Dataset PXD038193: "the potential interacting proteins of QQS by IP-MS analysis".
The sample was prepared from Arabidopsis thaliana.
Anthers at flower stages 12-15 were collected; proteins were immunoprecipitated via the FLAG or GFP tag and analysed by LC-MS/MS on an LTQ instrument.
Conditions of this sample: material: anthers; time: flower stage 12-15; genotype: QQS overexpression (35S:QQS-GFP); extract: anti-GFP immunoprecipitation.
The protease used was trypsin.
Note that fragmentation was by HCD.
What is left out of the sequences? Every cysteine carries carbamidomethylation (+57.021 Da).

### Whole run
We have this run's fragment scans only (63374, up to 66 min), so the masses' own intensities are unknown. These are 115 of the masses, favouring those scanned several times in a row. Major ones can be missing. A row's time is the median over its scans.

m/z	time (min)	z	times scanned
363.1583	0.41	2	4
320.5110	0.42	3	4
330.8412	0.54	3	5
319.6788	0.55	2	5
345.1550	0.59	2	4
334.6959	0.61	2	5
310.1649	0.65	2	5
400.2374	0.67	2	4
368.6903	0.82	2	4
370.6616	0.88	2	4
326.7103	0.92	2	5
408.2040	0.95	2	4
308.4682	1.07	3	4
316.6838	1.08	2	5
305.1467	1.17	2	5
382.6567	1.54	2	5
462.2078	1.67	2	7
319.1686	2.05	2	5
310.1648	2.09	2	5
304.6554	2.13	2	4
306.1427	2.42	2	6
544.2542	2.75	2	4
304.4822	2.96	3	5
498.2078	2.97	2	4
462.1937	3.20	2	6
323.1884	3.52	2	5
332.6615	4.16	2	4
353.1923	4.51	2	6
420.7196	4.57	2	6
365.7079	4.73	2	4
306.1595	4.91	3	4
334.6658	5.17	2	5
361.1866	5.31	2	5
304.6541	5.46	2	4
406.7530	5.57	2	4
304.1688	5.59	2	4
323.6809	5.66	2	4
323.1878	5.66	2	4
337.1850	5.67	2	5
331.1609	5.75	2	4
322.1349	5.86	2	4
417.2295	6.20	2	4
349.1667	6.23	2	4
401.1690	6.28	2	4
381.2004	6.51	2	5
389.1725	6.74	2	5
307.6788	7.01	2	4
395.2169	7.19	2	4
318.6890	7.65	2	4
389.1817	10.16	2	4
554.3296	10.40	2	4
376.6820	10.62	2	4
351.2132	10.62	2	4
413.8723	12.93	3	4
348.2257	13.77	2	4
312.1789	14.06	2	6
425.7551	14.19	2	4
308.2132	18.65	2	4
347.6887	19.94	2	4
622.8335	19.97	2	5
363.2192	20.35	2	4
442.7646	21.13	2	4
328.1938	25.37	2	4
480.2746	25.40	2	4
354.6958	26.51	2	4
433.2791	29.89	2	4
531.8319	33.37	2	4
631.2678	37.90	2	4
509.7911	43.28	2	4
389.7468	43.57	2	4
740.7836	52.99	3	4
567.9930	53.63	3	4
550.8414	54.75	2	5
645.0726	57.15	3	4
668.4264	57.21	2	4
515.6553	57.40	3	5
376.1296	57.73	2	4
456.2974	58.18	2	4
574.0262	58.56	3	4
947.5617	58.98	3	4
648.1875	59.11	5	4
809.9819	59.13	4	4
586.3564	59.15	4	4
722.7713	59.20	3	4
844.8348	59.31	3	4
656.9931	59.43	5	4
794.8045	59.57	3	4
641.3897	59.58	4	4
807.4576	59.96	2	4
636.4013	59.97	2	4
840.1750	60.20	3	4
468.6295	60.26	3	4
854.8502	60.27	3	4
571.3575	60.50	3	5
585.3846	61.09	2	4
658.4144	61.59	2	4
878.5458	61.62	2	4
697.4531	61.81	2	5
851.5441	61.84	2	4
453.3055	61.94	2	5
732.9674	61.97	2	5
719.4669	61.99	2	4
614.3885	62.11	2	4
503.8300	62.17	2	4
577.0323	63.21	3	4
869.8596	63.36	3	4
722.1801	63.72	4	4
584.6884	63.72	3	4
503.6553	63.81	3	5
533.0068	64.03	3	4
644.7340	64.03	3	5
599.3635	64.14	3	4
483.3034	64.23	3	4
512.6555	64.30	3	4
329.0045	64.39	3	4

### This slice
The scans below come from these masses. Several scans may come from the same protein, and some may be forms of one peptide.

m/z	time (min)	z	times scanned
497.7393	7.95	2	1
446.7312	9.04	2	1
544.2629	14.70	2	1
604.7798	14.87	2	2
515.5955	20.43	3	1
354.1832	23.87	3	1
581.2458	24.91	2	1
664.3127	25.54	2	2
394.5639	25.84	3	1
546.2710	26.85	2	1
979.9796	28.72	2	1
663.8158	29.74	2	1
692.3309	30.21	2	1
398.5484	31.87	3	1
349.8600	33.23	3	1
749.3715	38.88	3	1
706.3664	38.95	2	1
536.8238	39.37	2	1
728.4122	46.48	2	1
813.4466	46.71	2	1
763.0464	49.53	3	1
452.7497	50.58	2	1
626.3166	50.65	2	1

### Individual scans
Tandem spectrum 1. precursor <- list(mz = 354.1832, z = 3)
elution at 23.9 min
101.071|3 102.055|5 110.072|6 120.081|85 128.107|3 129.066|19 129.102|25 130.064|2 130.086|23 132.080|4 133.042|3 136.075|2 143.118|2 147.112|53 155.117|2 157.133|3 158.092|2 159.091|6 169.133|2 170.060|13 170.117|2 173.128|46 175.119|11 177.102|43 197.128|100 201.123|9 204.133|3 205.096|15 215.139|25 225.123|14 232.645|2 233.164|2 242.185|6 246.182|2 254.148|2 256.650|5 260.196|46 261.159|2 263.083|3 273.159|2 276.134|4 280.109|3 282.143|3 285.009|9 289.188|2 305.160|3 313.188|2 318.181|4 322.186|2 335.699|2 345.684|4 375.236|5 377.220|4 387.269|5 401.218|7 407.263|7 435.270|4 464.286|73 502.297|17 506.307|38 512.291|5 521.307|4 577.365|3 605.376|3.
Peak annotations: 175.119 y(1) +R; 375.236 y(3) +LS; 512.291 y(4) +H; 256.650 y(4) 2+; 313.188 y(5) 2+ +I; 377.220 y(7) 2+ +GA; 158.092 y(1)-NH3; 133.042 a(1); 280.109 a(2); 110.072 immonium H; 120.081 immonium F
Interpretation: CFGAIHLSR (45%)
From: Guanosine deaminase (GSDA, Q94BU8), if the peptide is right

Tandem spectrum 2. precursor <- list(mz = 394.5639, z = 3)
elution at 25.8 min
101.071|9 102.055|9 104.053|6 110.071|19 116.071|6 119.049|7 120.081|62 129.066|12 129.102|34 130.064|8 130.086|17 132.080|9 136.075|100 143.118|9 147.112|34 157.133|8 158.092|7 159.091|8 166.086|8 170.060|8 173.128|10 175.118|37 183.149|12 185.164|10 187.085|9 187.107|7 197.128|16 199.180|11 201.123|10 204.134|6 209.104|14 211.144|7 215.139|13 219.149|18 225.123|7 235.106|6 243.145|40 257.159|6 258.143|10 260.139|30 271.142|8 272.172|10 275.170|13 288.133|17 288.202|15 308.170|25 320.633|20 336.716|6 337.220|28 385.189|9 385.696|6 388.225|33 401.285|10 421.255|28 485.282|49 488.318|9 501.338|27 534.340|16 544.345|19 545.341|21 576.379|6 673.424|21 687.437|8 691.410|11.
Peak annotations: 175.118 y(1) +R; 388.225 y(4) +GGV; 485.282 y(5) +P; 243.145 y(5) 2+; 209.104 b(2) +AH; 308.170 b(3) +V; 421.255 b(4) +L; 534.340 b(5) +L; 158.092 y(1)-NH3; 257.159 y(2)-NH3; 110.071 immonium H; 136.075 immonium Y
Interpretation: AHVLLYPGGVR (99%)
From: Phytyl ester synthase 2, chloroplastic (PES2, Q9LW26)

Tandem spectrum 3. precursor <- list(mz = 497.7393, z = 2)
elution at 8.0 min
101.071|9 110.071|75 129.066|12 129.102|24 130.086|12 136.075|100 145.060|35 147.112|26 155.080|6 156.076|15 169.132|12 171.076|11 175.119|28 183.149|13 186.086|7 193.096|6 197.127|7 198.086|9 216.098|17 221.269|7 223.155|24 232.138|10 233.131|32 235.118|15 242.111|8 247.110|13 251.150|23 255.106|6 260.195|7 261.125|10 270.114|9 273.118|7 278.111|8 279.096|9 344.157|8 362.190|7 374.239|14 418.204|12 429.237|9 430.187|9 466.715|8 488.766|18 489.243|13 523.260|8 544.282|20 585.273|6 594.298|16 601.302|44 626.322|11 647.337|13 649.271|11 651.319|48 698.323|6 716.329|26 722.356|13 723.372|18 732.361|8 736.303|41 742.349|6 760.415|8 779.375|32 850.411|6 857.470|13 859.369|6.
Peak annotations: 175.119 y(1) +R; 523.260 y(4) +NYA; 594.298 y(5) +A; 651.319 y(6) +G; 722.356 y(7) +A; 779.375 y(8) +G; 850.411 y(9) +A; 145.060 b(2) +SG; 216.098 b(3) +A; 273.118 b(4) +G; 344.157 b(5) +A; 198.086 b(3)-H2O; 255.106 b(4)-H2O; 186.086 int. GAG; 136.075 immonium Y
Interpretation: SGAGAGANYAR (99%)
From: Probable pectate lyase 8 (At3g07010, Q9M8Z8)
Probable co-eluting peptide: HPIASDAGVK [z=2] - 147.112 y(1); 235.118 b(2); 374.239 y(4); 647.337 y(7); 760.415 y(8); 857.470 y(9)

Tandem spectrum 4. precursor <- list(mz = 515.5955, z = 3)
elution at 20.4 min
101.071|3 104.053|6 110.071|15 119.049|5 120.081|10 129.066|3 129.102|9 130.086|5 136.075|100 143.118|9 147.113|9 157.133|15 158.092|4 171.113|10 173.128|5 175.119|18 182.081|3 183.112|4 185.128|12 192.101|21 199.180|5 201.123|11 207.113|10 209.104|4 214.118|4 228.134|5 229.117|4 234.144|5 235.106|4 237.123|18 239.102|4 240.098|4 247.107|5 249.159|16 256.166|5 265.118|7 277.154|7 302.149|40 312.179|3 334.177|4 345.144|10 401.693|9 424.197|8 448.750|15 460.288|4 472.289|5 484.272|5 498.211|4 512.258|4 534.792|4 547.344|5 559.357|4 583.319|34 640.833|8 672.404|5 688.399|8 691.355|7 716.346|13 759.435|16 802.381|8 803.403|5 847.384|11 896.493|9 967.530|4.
Peak annotations: 175.119 y(1) +R; 460.288 y(4) +TAI; 559.357 y(5) +V; 688.399 y(6) +E; 759.435 y(7) +A; 896.493 y(8) +H; 448.750 y(8) 2+; 967.530 y(9) +A; 484.272 y(9) 2+; 534.792 y(10) 2+ +T; 583.319 y(11) 2+ +P; 640.833 y(12) 2+ +D; 691.355 y(13) 2+ +T; 265.118 b(2) +YT; 158.092 y(1)-NH3; 247.107 b(2)-H2O; 237.123 a(2); 157.133 int. AI-CO; 173.128 int. VT-CO; 183.112 int. VT-H2O; 185.128 int. AI; 201.123 int. VT; 209.104 int. AH; 229.117 int. EV; 110.071 immonium H; 136.075 immonium Y
Interpretation: YTDPTAHAEVTAIR (99%)
From: Guanosine deaminase (GSDA, Q94BU8)

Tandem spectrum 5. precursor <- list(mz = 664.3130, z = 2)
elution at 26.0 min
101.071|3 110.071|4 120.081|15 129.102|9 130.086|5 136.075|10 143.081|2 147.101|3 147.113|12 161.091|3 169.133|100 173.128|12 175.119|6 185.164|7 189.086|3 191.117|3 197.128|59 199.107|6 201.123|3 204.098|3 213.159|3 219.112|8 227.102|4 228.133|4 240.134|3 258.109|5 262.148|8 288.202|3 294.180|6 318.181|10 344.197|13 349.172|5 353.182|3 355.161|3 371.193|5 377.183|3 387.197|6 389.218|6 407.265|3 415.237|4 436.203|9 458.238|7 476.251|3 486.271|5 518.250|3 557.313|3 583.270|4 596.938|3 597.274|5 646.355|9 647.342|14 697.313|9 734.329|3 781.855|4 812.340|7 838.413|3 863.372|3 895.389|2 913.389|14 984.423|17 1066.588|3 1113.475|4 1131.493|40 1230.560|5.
Peak annotations: 147.113 y(1) +K; 349.172 y(3) +SD; 436.203 y(4) +S; 583.270 y(5) +F; 697.313 y(6) +N; 812.340 y(7) +D; 913.389 y(8) +T; 984.423 y(9) +A; 1131.493 y(10) +F; 1230.560 y(11) +V; 197.128 b(2) +PV; 344.197 b(3) +F; 415.237 b(4) +A; 129.102 y(1)-H2O; 130.086 y(1)-NH3; 1113.475 y(10)-H2O; 169.133 a(2); 191.117 int. FA-CO; 219.112 int. FA; 318.181 int. VFA; 120.081 immonium F
Interpretation: PVFATDNFSSDK (99%)
From: F7F22.4 (Q9SHN6)

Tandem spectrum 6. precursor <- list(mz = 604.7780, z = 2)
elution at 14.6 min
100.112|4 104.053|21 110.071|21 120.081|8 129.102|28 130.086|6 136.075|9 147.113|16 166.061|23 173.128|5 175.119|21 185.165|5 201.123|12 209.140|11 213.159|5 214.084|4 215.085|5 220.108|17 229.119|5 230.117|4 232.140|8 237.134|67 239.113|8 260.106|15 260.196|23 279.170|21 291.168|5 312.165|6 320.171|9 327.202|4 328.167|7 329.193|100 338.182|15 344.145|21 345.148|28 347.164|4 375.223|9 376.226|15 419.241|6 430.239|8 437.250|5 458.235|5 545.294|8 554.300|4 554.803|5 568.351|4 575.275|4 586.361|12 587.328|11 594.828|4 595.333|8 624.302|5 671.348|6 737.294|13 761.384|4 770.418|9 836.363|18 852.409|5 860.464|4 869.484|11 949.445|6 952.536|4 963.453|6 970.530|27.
Peak annotations: 147.113 y(1) +K; 291.168 y(3) +SG; 737.294 y(7); 836.363 y(8) +V; 949.445 y(9) +L; 260.106 b(3) +AGM; 129.102 y(1)-H2O; 130.086 y(1)-NH3; 104.053 immonium M
Interpretation: AGMLVDDESSGK (90%)
From: F7F22.4 (Q9SHN6)

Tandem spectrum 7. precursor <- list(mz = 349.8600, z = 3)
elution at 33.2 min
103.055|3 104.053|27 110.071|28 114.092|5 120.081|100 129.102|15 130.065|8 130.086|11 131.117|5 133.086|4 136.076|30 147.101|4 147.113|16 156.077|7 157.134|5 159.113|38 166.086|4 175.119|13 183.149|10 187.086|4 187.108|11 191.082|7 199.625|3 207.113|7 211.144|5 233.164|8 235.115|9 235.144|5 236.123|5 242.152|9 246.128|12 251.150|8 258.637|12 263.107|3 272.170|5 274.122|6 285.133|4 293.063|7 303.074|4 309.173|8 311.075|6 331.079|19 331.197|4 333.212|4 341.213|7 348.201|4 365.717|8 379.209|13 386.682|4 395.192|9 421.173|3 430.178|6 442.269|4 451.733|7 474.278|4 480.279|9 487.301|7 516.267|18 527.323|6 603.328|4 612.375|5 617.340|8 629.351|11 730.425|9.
Peak annotations: 147.113 y(1) +K; 333.212 y(3) +SV; 480.279 y(4) +F; 617.340 y(5) +H; 309.173 y(5) 2+; 730.425 y(6) +L; 365.717 y(6) 2+; 129.102 y(1)-H2O; 130.086 y(1)-NH3; 191.082 a(2); 104.053 immonium M; 110.071 immonium H; 120.081 immonium F
Interpretation: MSVLHFSVK (99%)
From: F7F22.4 (Q9SHN6)

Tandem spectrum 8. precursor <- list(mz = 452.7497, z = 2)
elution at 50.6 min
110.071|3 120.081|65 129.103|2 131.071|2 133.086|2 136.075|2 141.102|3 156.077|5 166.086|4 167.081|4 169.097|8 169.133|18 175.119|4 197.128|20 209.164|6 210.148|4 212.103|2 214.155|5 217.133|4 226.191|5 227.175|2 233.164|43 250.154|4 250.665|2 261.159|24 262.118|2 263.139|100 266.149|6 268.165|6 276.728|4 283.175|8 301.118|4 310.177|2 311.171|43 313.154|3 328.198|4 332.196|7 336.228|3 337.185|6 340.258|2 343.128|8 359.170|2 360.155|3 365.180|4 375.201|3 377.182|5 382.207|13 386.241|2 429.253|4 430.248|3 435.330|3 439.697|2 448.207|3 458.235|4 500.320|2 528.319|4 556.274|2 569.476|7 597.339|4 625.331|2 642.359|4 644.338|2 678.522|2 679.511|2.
Peak annotations: 166.086 y(1) +F; 263.139 y(2) +P; 377.182 y(3) +N; 644.338 y(6) +APV; 261.159 b(2) +FL; 332.196 b(3) +A; 429.253 b(4) +P; 528.319 b(5) +V; 642.359 b(6) +N; 359.170 y(3)-H2O; 360.155 y(3)-NH3; 556.274 y(5)-NH3; 625.331 b(6)-NH3; 233.164 a(2); 500.320 a(5); 141.102 int. AP-CO; 169.097 int. AP; 169.133 int. PV-CO; 197.128 int. PV; 212.103 int. NP; 268.165 int. APV; 311.171 int. PVN; 382.207 int. APVN; 120.081 immonium F
Interpretation: FLAPVNPF (99%)
From: Probable pectate lyase 8 (At3g07010, Q9M8Z8)

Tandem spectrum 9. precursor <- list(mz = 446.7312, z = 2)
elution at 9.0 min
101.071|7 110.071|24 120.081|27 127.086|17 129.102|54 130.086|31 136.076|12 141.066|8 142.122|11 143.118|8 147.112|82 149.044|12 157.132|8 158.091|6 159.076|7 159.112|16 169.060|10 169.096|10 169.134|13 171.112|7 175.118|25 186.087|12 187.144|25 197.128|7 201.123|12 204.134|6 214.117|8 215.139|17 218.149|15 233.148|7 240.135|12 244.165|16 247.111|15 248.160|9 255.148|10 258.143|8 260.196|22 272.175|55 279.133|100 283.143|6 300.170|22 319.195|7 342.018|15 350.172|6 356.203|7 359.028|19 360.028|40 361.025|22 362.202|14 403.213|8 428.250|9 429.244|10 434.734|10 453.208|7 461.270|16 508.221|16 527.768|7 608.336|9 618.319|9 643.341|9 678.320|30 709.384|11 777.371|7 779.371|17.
Peak annotations: 147.112 y(1) +K; 508.221 y(4) +CNS; 678.320 y(6) +GI; 779.371 y(7) +T; 215.139 b(2) +LT; 129.102 y(1)-H2O; 130.086 y(1)-NH3; 197.128 b(2)-H2O; 187.144 a(2); 244.165 a(3)
Interpretation: LTGICNSK (98%)
From: hypothetical protein (AT9943_LOCUS17379, A0A7G2F5K2)

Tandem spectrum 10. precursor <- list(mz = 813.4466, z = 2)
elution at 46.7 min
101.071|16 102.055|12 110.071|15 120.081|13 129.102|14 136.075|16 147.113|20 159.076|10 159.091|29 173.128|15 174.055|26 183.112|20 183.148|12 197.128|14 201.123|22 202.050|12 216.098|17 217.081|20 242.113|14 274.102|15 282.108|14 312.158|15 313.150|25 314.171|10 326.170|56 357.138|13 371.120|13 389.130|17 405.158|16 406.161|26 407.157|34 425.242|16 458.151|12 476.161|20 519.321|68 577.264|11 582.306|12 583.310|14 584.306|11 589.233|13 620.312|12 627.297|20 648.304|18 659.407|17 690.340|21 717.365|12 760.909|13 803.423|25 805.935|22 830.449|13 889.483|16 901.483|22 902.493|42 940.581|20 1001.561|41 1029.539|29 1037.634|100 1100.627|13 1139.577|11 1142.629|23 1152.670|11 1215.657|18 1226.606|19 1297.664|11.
Peak annotations: 147.113 y(1) +K; 659.407 y(7); 940.581 y(10) +PAI; 1037.634 y(11) +P; 519.321 y(11) 2+; 1152.670 y(12) +D; 201.123 b(2) +IS; 129.102 y(1)-H2O; 183.112 b(2)-H2O; 312.158 b(3)-H2O; 173.128 a(2); 274.102 int. SEG; 357.138 int. GSDP; 389.130 int. EGSD; 102.055 immonium E
Interpretation: ISEGSDPPAIAALGSLK (90%)
From: F7F22.4 (Q9SHN6)

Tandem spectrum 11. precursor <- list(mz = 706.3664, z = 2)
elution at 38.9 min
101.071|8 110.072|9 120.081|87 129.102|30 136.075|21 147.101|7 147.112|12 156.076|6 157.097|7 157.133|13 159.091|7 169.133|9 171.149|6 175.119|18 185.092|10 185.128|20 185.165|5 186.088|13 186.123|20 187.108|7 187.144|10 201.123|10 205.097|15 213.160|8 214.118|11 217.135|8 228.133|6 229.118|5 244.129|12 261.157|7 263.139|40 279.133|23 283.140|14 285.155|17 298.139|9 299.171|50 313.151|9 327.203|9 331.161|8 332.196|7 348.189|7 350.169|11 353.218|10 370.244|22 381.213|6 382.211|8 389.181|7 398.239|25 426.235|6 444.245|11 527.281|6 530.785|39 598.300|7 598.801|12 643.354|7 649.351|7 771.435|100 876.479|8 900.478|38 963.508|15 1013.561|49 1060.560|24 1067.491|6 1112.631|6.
Peak annotations: 147.112 y(1) +K; 261.157 y(2) +N; 348.189 y(3) +S; 649.351 y(6) +TTV; 876.479 y(9) +GGL; 963.508 y(10) +S; 1060.560 y(11) +P; 530.785 y(11) 2+; 205.097 b(2) +FG; 129.102 y(1)-H2O; 244.129 y(2)-NH3; 331.161 y(3)-NH3; 228.133 int. GGL; 389.181 int. GFPS; 120.081 immonium F
Interpretation: FGFPSGGLTTVSNK (99%)
From: AT1G06500 protein (At1g06500, Q8VY54)

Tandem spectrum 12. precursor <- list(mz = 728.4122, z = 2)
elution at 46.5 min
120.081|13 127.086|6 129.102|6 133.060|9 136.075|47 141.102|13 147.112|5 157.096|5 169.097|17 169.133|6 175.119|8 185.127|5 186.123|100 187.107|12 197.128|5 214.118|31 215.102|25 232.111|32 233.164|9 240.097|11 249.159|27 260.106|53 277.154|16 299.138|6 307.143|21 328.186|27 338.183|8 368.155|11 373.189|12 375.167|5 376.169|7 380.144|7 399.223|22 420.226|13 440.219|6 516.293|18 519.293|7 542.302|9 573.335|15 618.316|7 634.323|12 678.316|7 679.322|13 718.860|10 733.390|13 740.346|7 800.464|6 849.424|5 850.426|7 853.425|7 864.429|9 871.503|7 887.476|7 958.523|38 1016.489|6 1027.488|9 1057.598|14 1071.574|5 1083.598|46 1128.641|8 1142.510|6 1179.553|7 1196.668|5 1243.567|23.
Peak annotations: 175.119 y(1) +R; 573.335 y(5); 800.464 y(7) +NL; 871.503 y(8) +A; 958.523 y(9) +S; 1057.598 y(10) +V; 1128.641 y(11) +A; 215.102 b(2) +DV; 328.186 b(3) +L; 399.223 b(4) +A; 187.107 a(2)
Interpretation: DVLAVSANLPTLSR (99%)
From: Phytyl ester synthase 2, chloroplastic (PES2, Q9LW26)
Probable co-eluting peptide: NVTDYMVDVICK [z=2] - 147.112 y(1); 214.118 b(2); 307.143 y(2); 420.226 y(3); 519.293 y(4); 634.323 y(5); 733.390 y(6); 864.429 y(7); 1027.488 y(8); 1243.567 y(10)

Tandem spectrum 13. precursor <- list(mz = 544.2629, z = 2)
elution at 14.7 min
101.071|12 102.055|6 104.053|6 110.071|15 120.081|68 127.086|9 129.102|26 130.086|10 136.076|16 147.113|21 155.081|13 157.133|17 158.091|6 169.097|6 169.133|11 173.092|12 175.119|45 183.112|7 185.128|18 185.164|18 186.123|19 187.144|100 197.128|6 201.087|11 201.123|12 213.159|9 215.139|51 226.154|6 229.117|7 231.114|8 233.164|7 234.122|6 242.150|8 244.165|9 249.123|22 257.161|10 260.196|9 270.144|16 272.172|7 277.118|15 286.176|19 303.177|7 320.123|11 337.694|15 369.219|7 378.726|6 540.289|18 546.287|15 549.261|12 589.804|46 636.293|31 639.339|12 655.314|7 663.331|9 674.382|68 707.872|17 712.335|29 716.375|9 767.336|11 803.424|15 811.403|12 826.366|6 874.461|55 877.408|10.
Peak annotations: 175.119 y(1) +R; 272.172 y(2) +P; 540.289 y(6); 655.314 y(7) +D; 712.335 y(8) +G; 811.403 y(9) +V; 277.118 b(2) +EF; 158.091 y(1)-NH3; 102.055 a(1); 249.123 a(2); 120.081 immonium F
Interpretation: EFVGDGGGPPR (99%)
From: Phytyl ester synthase 2, chloroplastic (PES2, Q9LW26)

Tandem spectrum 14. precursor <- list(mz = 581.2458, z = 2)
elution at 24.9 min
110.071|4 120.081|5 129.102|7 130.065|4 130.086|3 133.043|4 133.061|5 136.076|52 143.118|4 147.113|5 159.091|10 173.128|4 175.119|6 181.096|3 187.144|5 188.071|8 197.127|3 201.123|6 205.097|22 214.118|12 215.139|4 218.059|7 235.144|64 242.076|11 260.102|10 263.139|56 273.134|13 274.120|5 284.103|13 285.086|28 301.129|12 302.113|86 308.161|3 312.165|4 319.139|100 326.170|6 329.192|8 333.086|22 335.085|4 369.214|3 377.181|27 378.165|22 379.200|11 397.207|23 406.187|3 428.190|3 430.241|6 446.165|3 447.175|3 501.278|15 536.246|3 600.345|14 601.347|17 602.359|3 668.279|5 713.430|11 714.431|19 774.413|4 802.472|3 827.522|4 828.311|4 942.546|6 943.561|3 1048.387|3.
Peak annotations: 175.119 y(1) +R; 406.187 y(3) +CA; 668.279 y(5) +FD; 828.311 y(6) +C; 1048.387 y(8) +GY; 143.118 a(2); 120.081 immonium F; 133.043 immonium C(cam); 136.076 immonium Y
Interpretation: IGYCFDCAR (90%)
From: Protein LURE 1.3 (LURE1.3, Q4VP10) (or a close relative)

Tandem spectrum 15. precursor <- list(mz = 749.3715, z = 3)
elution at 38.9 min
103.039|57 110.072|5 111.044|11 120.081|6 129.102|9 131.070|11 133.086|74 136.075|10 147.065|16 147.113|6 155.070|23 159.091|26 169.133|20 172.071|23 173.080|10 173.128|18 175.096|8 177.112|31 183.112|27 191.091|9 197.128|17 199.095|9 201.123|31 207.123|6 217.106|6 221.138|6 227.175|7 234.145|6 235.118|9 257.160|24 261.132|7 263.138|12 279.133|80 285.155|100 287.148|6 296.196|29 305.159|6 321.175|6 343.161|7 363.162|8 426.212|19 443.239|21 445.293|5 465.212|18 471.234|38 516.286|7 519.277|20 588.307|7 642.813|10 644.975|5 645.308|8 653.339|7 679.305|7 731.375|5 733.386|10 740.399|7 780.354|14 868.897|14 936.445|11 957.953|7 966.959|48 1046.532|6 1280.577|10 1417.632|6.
Peak annotations: 147.113 y(1) +K; 234.145 y(2) +S; 321.175 y(3) +S; 519.277 y(5) +PT; 679.305 y(6) +C; 780.354 y(7) +T; 936.445 y(9) +GV; 1280.577 y(13); 1417.632 y(14) +H; 868.897 y(17) 2+ +FTA; 966.959 y(19) 2+ +PV; 644.975 y(19) 3+; 201.123 b(2) +VT; 129.102 y(1)-H2O; 957.953 y(19)-H2O 2+; 183.112 b(2)-H2O; 296.196 b(3)-H2O; 173.128 a(2); 343.161 int. ADGV; 653.339 int. PVFTAH; 110.072 immonium H; 120.081 immonium F; 645.308 y(19) 3+ iso1
Interpretation: VTIPVFTAHGTADGVTCPTSSK (90%)
From: Caffeoylshikimate esterase (CSE, Q9C942)

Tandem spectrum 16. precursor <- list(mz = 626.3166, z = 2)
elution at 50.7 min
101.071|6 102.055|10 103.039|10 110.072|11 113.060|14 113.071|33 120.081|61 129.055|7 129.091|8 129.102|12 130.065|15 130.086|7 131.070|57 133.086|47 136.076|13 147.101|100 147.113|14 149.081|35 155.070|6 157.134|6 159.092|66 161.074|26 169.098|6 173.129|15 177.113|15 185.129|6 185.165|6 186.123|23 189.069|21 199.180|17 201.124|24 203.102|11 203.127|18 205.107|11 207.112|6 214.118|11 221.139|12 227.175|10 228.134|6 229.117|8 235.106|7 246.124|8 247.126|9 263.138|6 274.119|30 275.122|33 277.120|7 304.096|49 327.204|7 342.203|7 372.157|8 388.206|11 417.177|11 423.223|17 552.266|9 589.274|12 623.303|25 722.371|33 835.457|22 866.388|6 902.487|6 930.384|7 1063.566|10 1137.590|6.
Peak annotations: 147.113 y(1) +K; 423.223 y(3) +FE; 552.266 y(4) +E; 623.303 y(5) +A; 722.371 y(6) +V; 835.457 y(7) +L; 1063.566 y(9) +DL; 189.069 b(2) +GM; 304.096 b(3) +D; 417.177 b(4) +L; 129.102 y(1)-H2O; 130.086 y(1)-NH3; 161.074 a(2); 342.203 int. DLL; 102.055 immonium E; 120.081 immonium F
Interpretation: GMDLLVAEFEK (99%)
From: Probable ATP synthase 24 kDa subunit, mitochondrial (At2g21870, Q9SJ12)

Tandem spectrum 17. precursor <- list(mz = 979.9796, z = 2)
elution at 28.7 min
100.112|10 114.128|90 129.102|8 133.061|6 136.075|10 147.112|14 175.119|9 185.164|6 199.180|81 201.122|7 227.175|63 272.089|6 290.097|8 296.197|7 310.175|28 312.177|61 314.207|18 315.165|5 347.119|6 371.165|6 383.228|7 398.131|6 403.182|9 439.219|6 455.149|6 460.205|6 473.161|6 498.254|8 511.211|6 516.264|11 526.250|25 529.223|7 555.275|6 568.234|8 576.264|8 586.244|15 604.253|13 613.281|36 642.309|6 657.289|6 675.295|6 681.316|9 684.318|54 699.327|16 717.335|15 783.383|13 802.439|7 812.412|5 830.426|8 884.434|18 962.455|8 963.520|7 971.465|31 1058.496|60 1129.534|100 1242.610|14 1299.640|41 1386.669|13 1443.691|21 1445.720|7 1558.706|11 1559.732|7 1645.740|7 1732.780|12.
Peak annotations: 147.112 y(1) +K; 310.175 y(2) +Y; 439.219 y(3) +E; 526.250 y(4) +S; 613.281 y(5) +S; 684.318 y(6) +A; 783.383 y(7) +V; 884.434 y(8) +T; 971.465 y(9) +S; 1058.496 y(10) +S; 1129.534 y(11) +A; 1242.610 y(12) +I; 1299.640 y(13) +G; 1386.669 y(14) +S; 1443.691 y(15) +G; 1558.706 y(16) +D; 1645.740 y(17) +S; 1732.780 y(18) +S; 227.175 b(2) +LL; 314.207 b(3) +S; 516.264 b(5) +SD; 717.335 b(8) +GSG; 830.426 b(9) +I; 129.102 y(1)-H2O; 296.197 b(3)-H2O; 383.228 b(4)-H2O; 498.254 b(5)-H2O; 555.275 b(6)-H2O; 642.309 b(7)-H2O; 699.327 b(8)-H2O; 812.412 b(9)-H2O; 199.180 a(2); 201.122 int. LS; 272.089 int. SSD-H2O; 290.097 int. SSD; 315.165 int. GSGI; 347.119 int. SSDG; 403.182 int. LSSD; 136.075 immonium Y
Interpretation: LLSSDGSGIASSTVASSEYK (99%)
From: F7F22.4 (Q9SHN6)

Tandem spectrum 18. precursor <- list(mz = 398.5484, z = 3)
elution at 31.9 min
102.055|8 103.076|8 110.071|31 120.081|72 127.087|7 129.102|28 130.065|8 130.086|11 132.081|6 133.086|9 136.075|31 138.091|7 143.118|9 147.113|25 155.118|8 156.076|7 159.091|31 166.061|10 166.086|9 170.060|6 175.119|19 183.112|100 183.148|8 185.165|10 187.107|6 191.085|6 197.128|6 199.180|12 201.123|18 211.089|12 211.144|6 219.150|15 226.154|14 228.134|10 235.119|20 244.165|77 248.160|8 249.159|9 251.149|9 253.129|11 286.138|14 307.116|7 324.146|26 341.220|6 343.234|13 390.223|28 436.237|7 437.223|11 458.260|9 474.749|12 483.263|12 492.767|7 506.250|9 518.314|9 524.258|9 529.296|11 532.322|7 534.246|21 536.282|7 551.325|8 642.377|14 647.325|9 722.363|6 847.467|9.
Peak annotations: 147.113 y(1) +K; 244.165 y(2) +P; 343.234 y(3) +V; 458.260 y(4) +D; 529.296 y(5) +A; 642.377 y(6) +L; 390.223 y(7) 2+ +H; 483.263 y(8) 2+ +W; 129.102 y(1)-H2O; 130.086 y(1)-NH3; 226.154 y(2)-H2O; 474.749 y(8)-NH3 2+; 534.246 b(4)-H2O; 647.325 b(5)-H2O; 102.055 a(1); 201.123 a(2); 286.138 int. ADV; 110.071 immonium H; 159.091 immonium W
Interpretation: EVWHLADVPK (99%)
From: Oxysterol-binding protein-related protein 3C (ORP3C, Q93Y40)

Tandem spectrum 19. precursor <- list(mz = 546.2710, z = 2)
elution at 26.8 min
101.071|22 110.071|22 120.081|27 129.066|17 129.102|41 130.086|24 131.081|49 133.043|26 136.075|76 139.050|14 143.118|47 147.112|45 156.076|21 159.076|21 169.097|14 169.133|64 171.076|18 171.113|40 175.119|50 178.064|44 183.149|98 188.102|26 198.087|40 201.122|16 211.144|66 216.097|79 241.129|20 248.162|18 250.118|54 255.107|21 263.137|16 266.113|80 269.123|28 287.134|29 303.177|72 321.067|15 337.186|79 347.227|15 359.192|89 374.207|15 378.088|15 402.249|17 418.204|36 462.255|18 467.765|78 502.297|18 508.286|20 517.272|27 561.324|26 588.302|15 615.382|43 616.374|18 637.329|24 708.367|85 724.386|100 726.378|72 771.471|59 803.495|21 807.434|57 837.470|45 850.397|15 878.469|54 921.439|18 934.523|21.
Peak annotations: 175.119 y(1) +R; 502.297 y(4) +EVV; 615.382 y(5) +L; 771.471 y(7) +GV; 321.067 b(2) +CC; 378.088 b(3) +G; 133.043 a(1)
Interpretation: CCGVLEVVR (90%)
From: Myosin-1 (VIII-1, Q9LHE9) (or a close relative)

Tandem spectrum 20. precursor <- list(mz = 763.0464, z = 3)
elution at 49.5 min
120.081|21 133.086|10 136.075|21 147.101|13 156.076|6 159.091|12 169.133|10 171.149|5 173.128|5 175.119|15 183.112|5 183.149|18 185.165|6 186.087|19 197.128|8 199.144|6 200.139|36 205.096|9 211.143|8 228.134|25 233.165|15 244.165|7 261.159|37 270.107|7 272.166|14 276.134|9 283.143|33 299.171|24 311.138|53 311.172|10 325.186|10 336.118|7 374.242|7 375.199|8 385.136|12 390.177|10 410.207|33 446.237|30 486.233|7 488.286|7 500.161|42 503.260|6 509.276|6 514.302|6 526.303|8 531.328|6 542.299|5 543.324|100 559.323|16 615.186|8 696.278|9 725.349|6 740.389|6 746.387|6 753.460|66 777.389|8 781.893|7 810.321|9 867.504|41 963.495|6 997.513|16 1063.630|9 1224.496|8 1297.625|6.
Peak annotations: 175.119 y(1) +R; 543.324 y(5); 272.166 y(5) 2+; 753.460 y(7) +PI; 867.504 y(8) +N; 1063.630 y(10) +PV; 781.893 y(15) 2+; 311.138 b(2) +FY; 410.207 b(3) +V; 509.276 b(4) +V; 725.349 b(6) +TD; 1224.496 b(11); 526.303 y(5)-NH3; 283.143 a(2); 169.133 int. PV-CO; 171.149 int. VV-CO; 183.149 int. PI-CO; 197.128 int. PV; 199.144 int. VV; 211.143 int. PI; 270.107 int. DPG; 311.172 int. PVN; 325.186 int. NPI; 385.136 int. DPGD; 500.161 int. PGDDD; 120.081 immonium F; 136.075 immonium Y
Interpretation: FYVVTDPGDDDPVNPIPGTLR (90%)
From: Probable pectate lyase 8 (At3g07010, Q9M8Z8)

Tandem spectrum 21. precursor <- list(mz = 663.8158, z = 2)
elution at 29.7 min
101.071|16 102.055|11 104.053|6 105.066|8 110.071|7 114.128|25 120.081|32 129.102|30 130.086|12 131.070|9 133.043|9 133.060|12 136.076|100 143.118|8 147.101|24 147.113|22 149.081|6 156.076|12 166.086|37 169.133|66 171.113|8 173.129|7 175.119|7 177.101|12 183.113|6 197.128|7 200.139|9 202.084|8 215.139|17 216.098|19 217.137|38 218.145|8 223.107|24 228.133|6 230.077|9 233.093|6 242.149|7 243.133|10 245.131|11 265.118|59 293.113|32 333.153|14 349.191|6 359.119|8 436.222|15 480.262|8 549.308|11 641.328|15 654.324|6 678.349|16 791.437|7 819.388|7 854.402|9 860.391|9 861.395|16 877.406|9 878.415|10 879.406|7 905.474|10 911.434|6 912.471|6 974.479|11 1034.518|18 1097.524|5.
Peak annotations: 147.113 y(1) +K; 349.191 y(3) +MA; 436.222 y(4) +S; 549.308 y(5) +L; 678.349 y(6) +E; 791.437 y(7) +L; 905.474 y(8) +N; 1034.518 y(9) +E; 293.113 b(2) +YE; 129.102 y(1)-H2O; 130.086 y(1)-NH3; 200.139 y(2)-H2O; 265.118 a(2); 102.055 immonium E; 104.053 immonium M; 136.076 immonium Y
Interpretation: YEENLELSMAK (99%)
From: Probable ATP synthase 24 kDa subunit, mitochondrial (At2g21870, Q9SJ12)

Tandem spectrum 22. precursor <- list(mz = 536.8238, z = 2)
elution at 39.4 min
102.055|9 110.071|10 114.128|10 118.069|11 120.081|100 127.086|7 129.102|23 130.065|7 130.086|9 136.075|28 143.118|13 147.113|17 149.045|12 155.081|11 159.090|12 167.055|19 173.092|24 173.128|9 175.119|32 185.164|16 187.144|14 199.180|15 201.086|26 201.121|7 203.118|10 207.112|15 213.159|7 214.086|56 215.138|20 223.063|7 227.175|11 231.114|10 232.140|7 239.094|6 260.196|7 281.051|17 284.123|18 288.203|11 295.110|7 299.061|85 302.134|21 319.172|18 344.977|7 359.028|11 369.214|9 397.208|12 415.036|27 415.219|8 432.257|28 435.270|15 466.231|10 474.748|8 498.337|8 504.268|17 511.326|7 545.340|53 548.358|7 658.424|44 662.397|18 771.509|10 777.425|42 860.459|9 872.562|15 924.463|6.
Peak annotations: 175.119 y(1) +R; 232.140 y(2) +G; 319.172 y(3) +S; 432.257 y(4) +L; 545.340 y(5) +L; 658.424 y(6) +I; 771.509 y(7) +L; 872.562 y(8) +T; 201.086 b(2) +AE; 302.134 b(3) +T; 415.219 b(4) +L; 284.123 b(3)-H2O; 397.208 b(4)-H2O; 173.092 a(2); 102.055 immonium E
Interpretation: AETLILLSGR (99%)
From: Phytyl ester synthase 2, chloroplastic (PES2, Q9LW26)
Probable co-eluting peptide: FM(+15.99)DNLFLR [z=2] - 288.203 y(2); 295.110 b(2); 435.270 y(3); 548.358 y(4); 662.397 y(5); 777.425 y(6); 924.463 y(7)

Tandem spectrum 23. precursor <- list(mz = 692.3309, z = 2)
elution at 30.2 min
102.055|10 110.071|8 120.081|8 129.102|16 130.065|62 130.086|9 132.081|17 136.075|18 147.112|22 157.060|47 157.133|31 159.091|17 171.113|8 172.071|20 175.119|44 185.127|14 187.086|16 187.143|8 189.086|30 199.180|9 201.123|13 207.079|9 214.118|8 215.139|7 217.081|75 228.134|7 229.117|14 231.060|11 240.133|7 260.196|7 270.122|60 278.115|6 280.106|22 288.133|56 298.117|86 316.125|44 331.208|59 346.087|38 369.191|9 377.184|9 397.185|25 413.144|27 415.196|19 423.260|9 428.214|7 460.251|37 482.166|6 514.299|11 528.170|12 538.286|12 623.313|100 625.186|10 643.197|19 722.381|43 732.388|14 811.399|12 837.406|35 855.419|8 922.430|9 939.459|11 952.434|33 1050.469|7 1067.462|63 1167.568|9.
Peak annotations: 147.112 y(1) +K; 260.196 y(2) +L; 423.260 y(3) +Y; 538.286 y(4) +D; 811.399 y(6) +CI; 939.459 y(7) +Q; 1167.568 y(9) +VE; 217.081 b(2) +SE; 129.102 y(1)-H2O; 130.086 y(1)-NH3; 922.430 y(7)-NH3; 189.086 a(2); 102.055 immonium E; 136.075 immonium Y
Interpretation: SEVEQCIDYLK (90%)
From: Phytyl ester synthase 2, chloroplastic (PES2, Q9LW26)

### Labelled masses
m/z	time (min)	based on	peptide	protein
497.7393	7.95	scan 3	SGAGAGANYAR	At3g07010
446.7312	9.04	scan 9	LTGICNSK	hypothetical protein (A0A7G2F5K2)
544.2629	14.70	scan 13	EFVGDGGGPPR	PES2
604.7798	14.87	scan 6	AGMLVDDESSGK	F7F22.4 (Q9SHN6)
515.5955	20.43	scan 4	YTDPTAHAEVTAIR	GSDA
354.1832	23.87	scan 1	CFGAIHLSR (only a guess)	GSDA, if the peptide is right
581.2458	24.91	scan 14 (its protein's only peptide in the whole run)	IGYCFDCAR	LURE1.3 (or a close relative) (rests on one peptide)
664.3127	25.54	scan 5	PVFATDNFSSDK	F7F22.4 (Q9SHN6)
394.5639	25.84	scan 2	AHVLLYPGGVR	PES2
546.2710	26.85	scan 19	CCGVLEVVR	VIII-1 (or a close relative)
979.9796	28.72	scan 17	LLSSDGSGIASSTVASSEYK	F7F22.4 (Q9SHN6)
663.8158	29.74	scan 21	YEENLELSMAK	At2g21870
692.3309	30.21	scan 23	SEVEQCIDYLK	PES2
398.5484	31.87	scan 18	EVWHLADVPK	ORP3C
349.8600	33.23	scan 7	MSVLHFSVK	F7F22.4 (Q9SHN6)
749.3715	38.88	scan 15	VTIPVFTAHGTADGVTCPTSSK	CSE
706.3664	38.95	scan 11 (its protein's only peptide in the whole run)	FGFPSGGLTTVSNK	AT1G06500 protein (Q8VY54) (rests on one peptide)
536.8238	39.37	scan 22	AETLILLSGR	PES2
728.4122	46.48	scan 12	DVLAVSANLPTLSR	PES2
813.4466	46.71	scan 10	ISEGSDPPAIAALGSLK	F7F22.4 (Q9SHN6)
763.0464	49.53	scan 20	FYVVTDPGDDDPVNPIPGTLR	At3g07010
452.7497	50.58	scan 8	FLAPVNPF	At3g07010
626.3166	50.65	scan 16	GMDLLVAEFEK	At2g21870

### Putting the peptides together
- Scans 2, 12, 13, 22 and 23: 5 peptides of Phytyl ester synthase 2, chloroplastic (PES2, Q9LW26). These scans cover residues 96-106, 283-296, 326-335, 519-529 and 659-669 of its 701 residues.
- Scans 3, 8 and 20: 3 peptides of Probable pectate lyase 8 (At3g07010, Q9M8Z8). These scans cover residues 106-126, 333-340 and 376-386 of its 416 residues.
- Scans 5, 6, 7, 10 and 17: 5 peptides of F7F22.4 (Q9SHN6). These scans cover residues 103-122, 232-243, 570-578, 622-633 and 666-682 of its 813 residues.
- Scans 16 and 21: 2 peptides of Probable ATP synthase 24 kDa subunit, mitochondrial (At2g21870, Q9SJ12). These scans cover residues 165-175 and 190-200 of its 240 residues.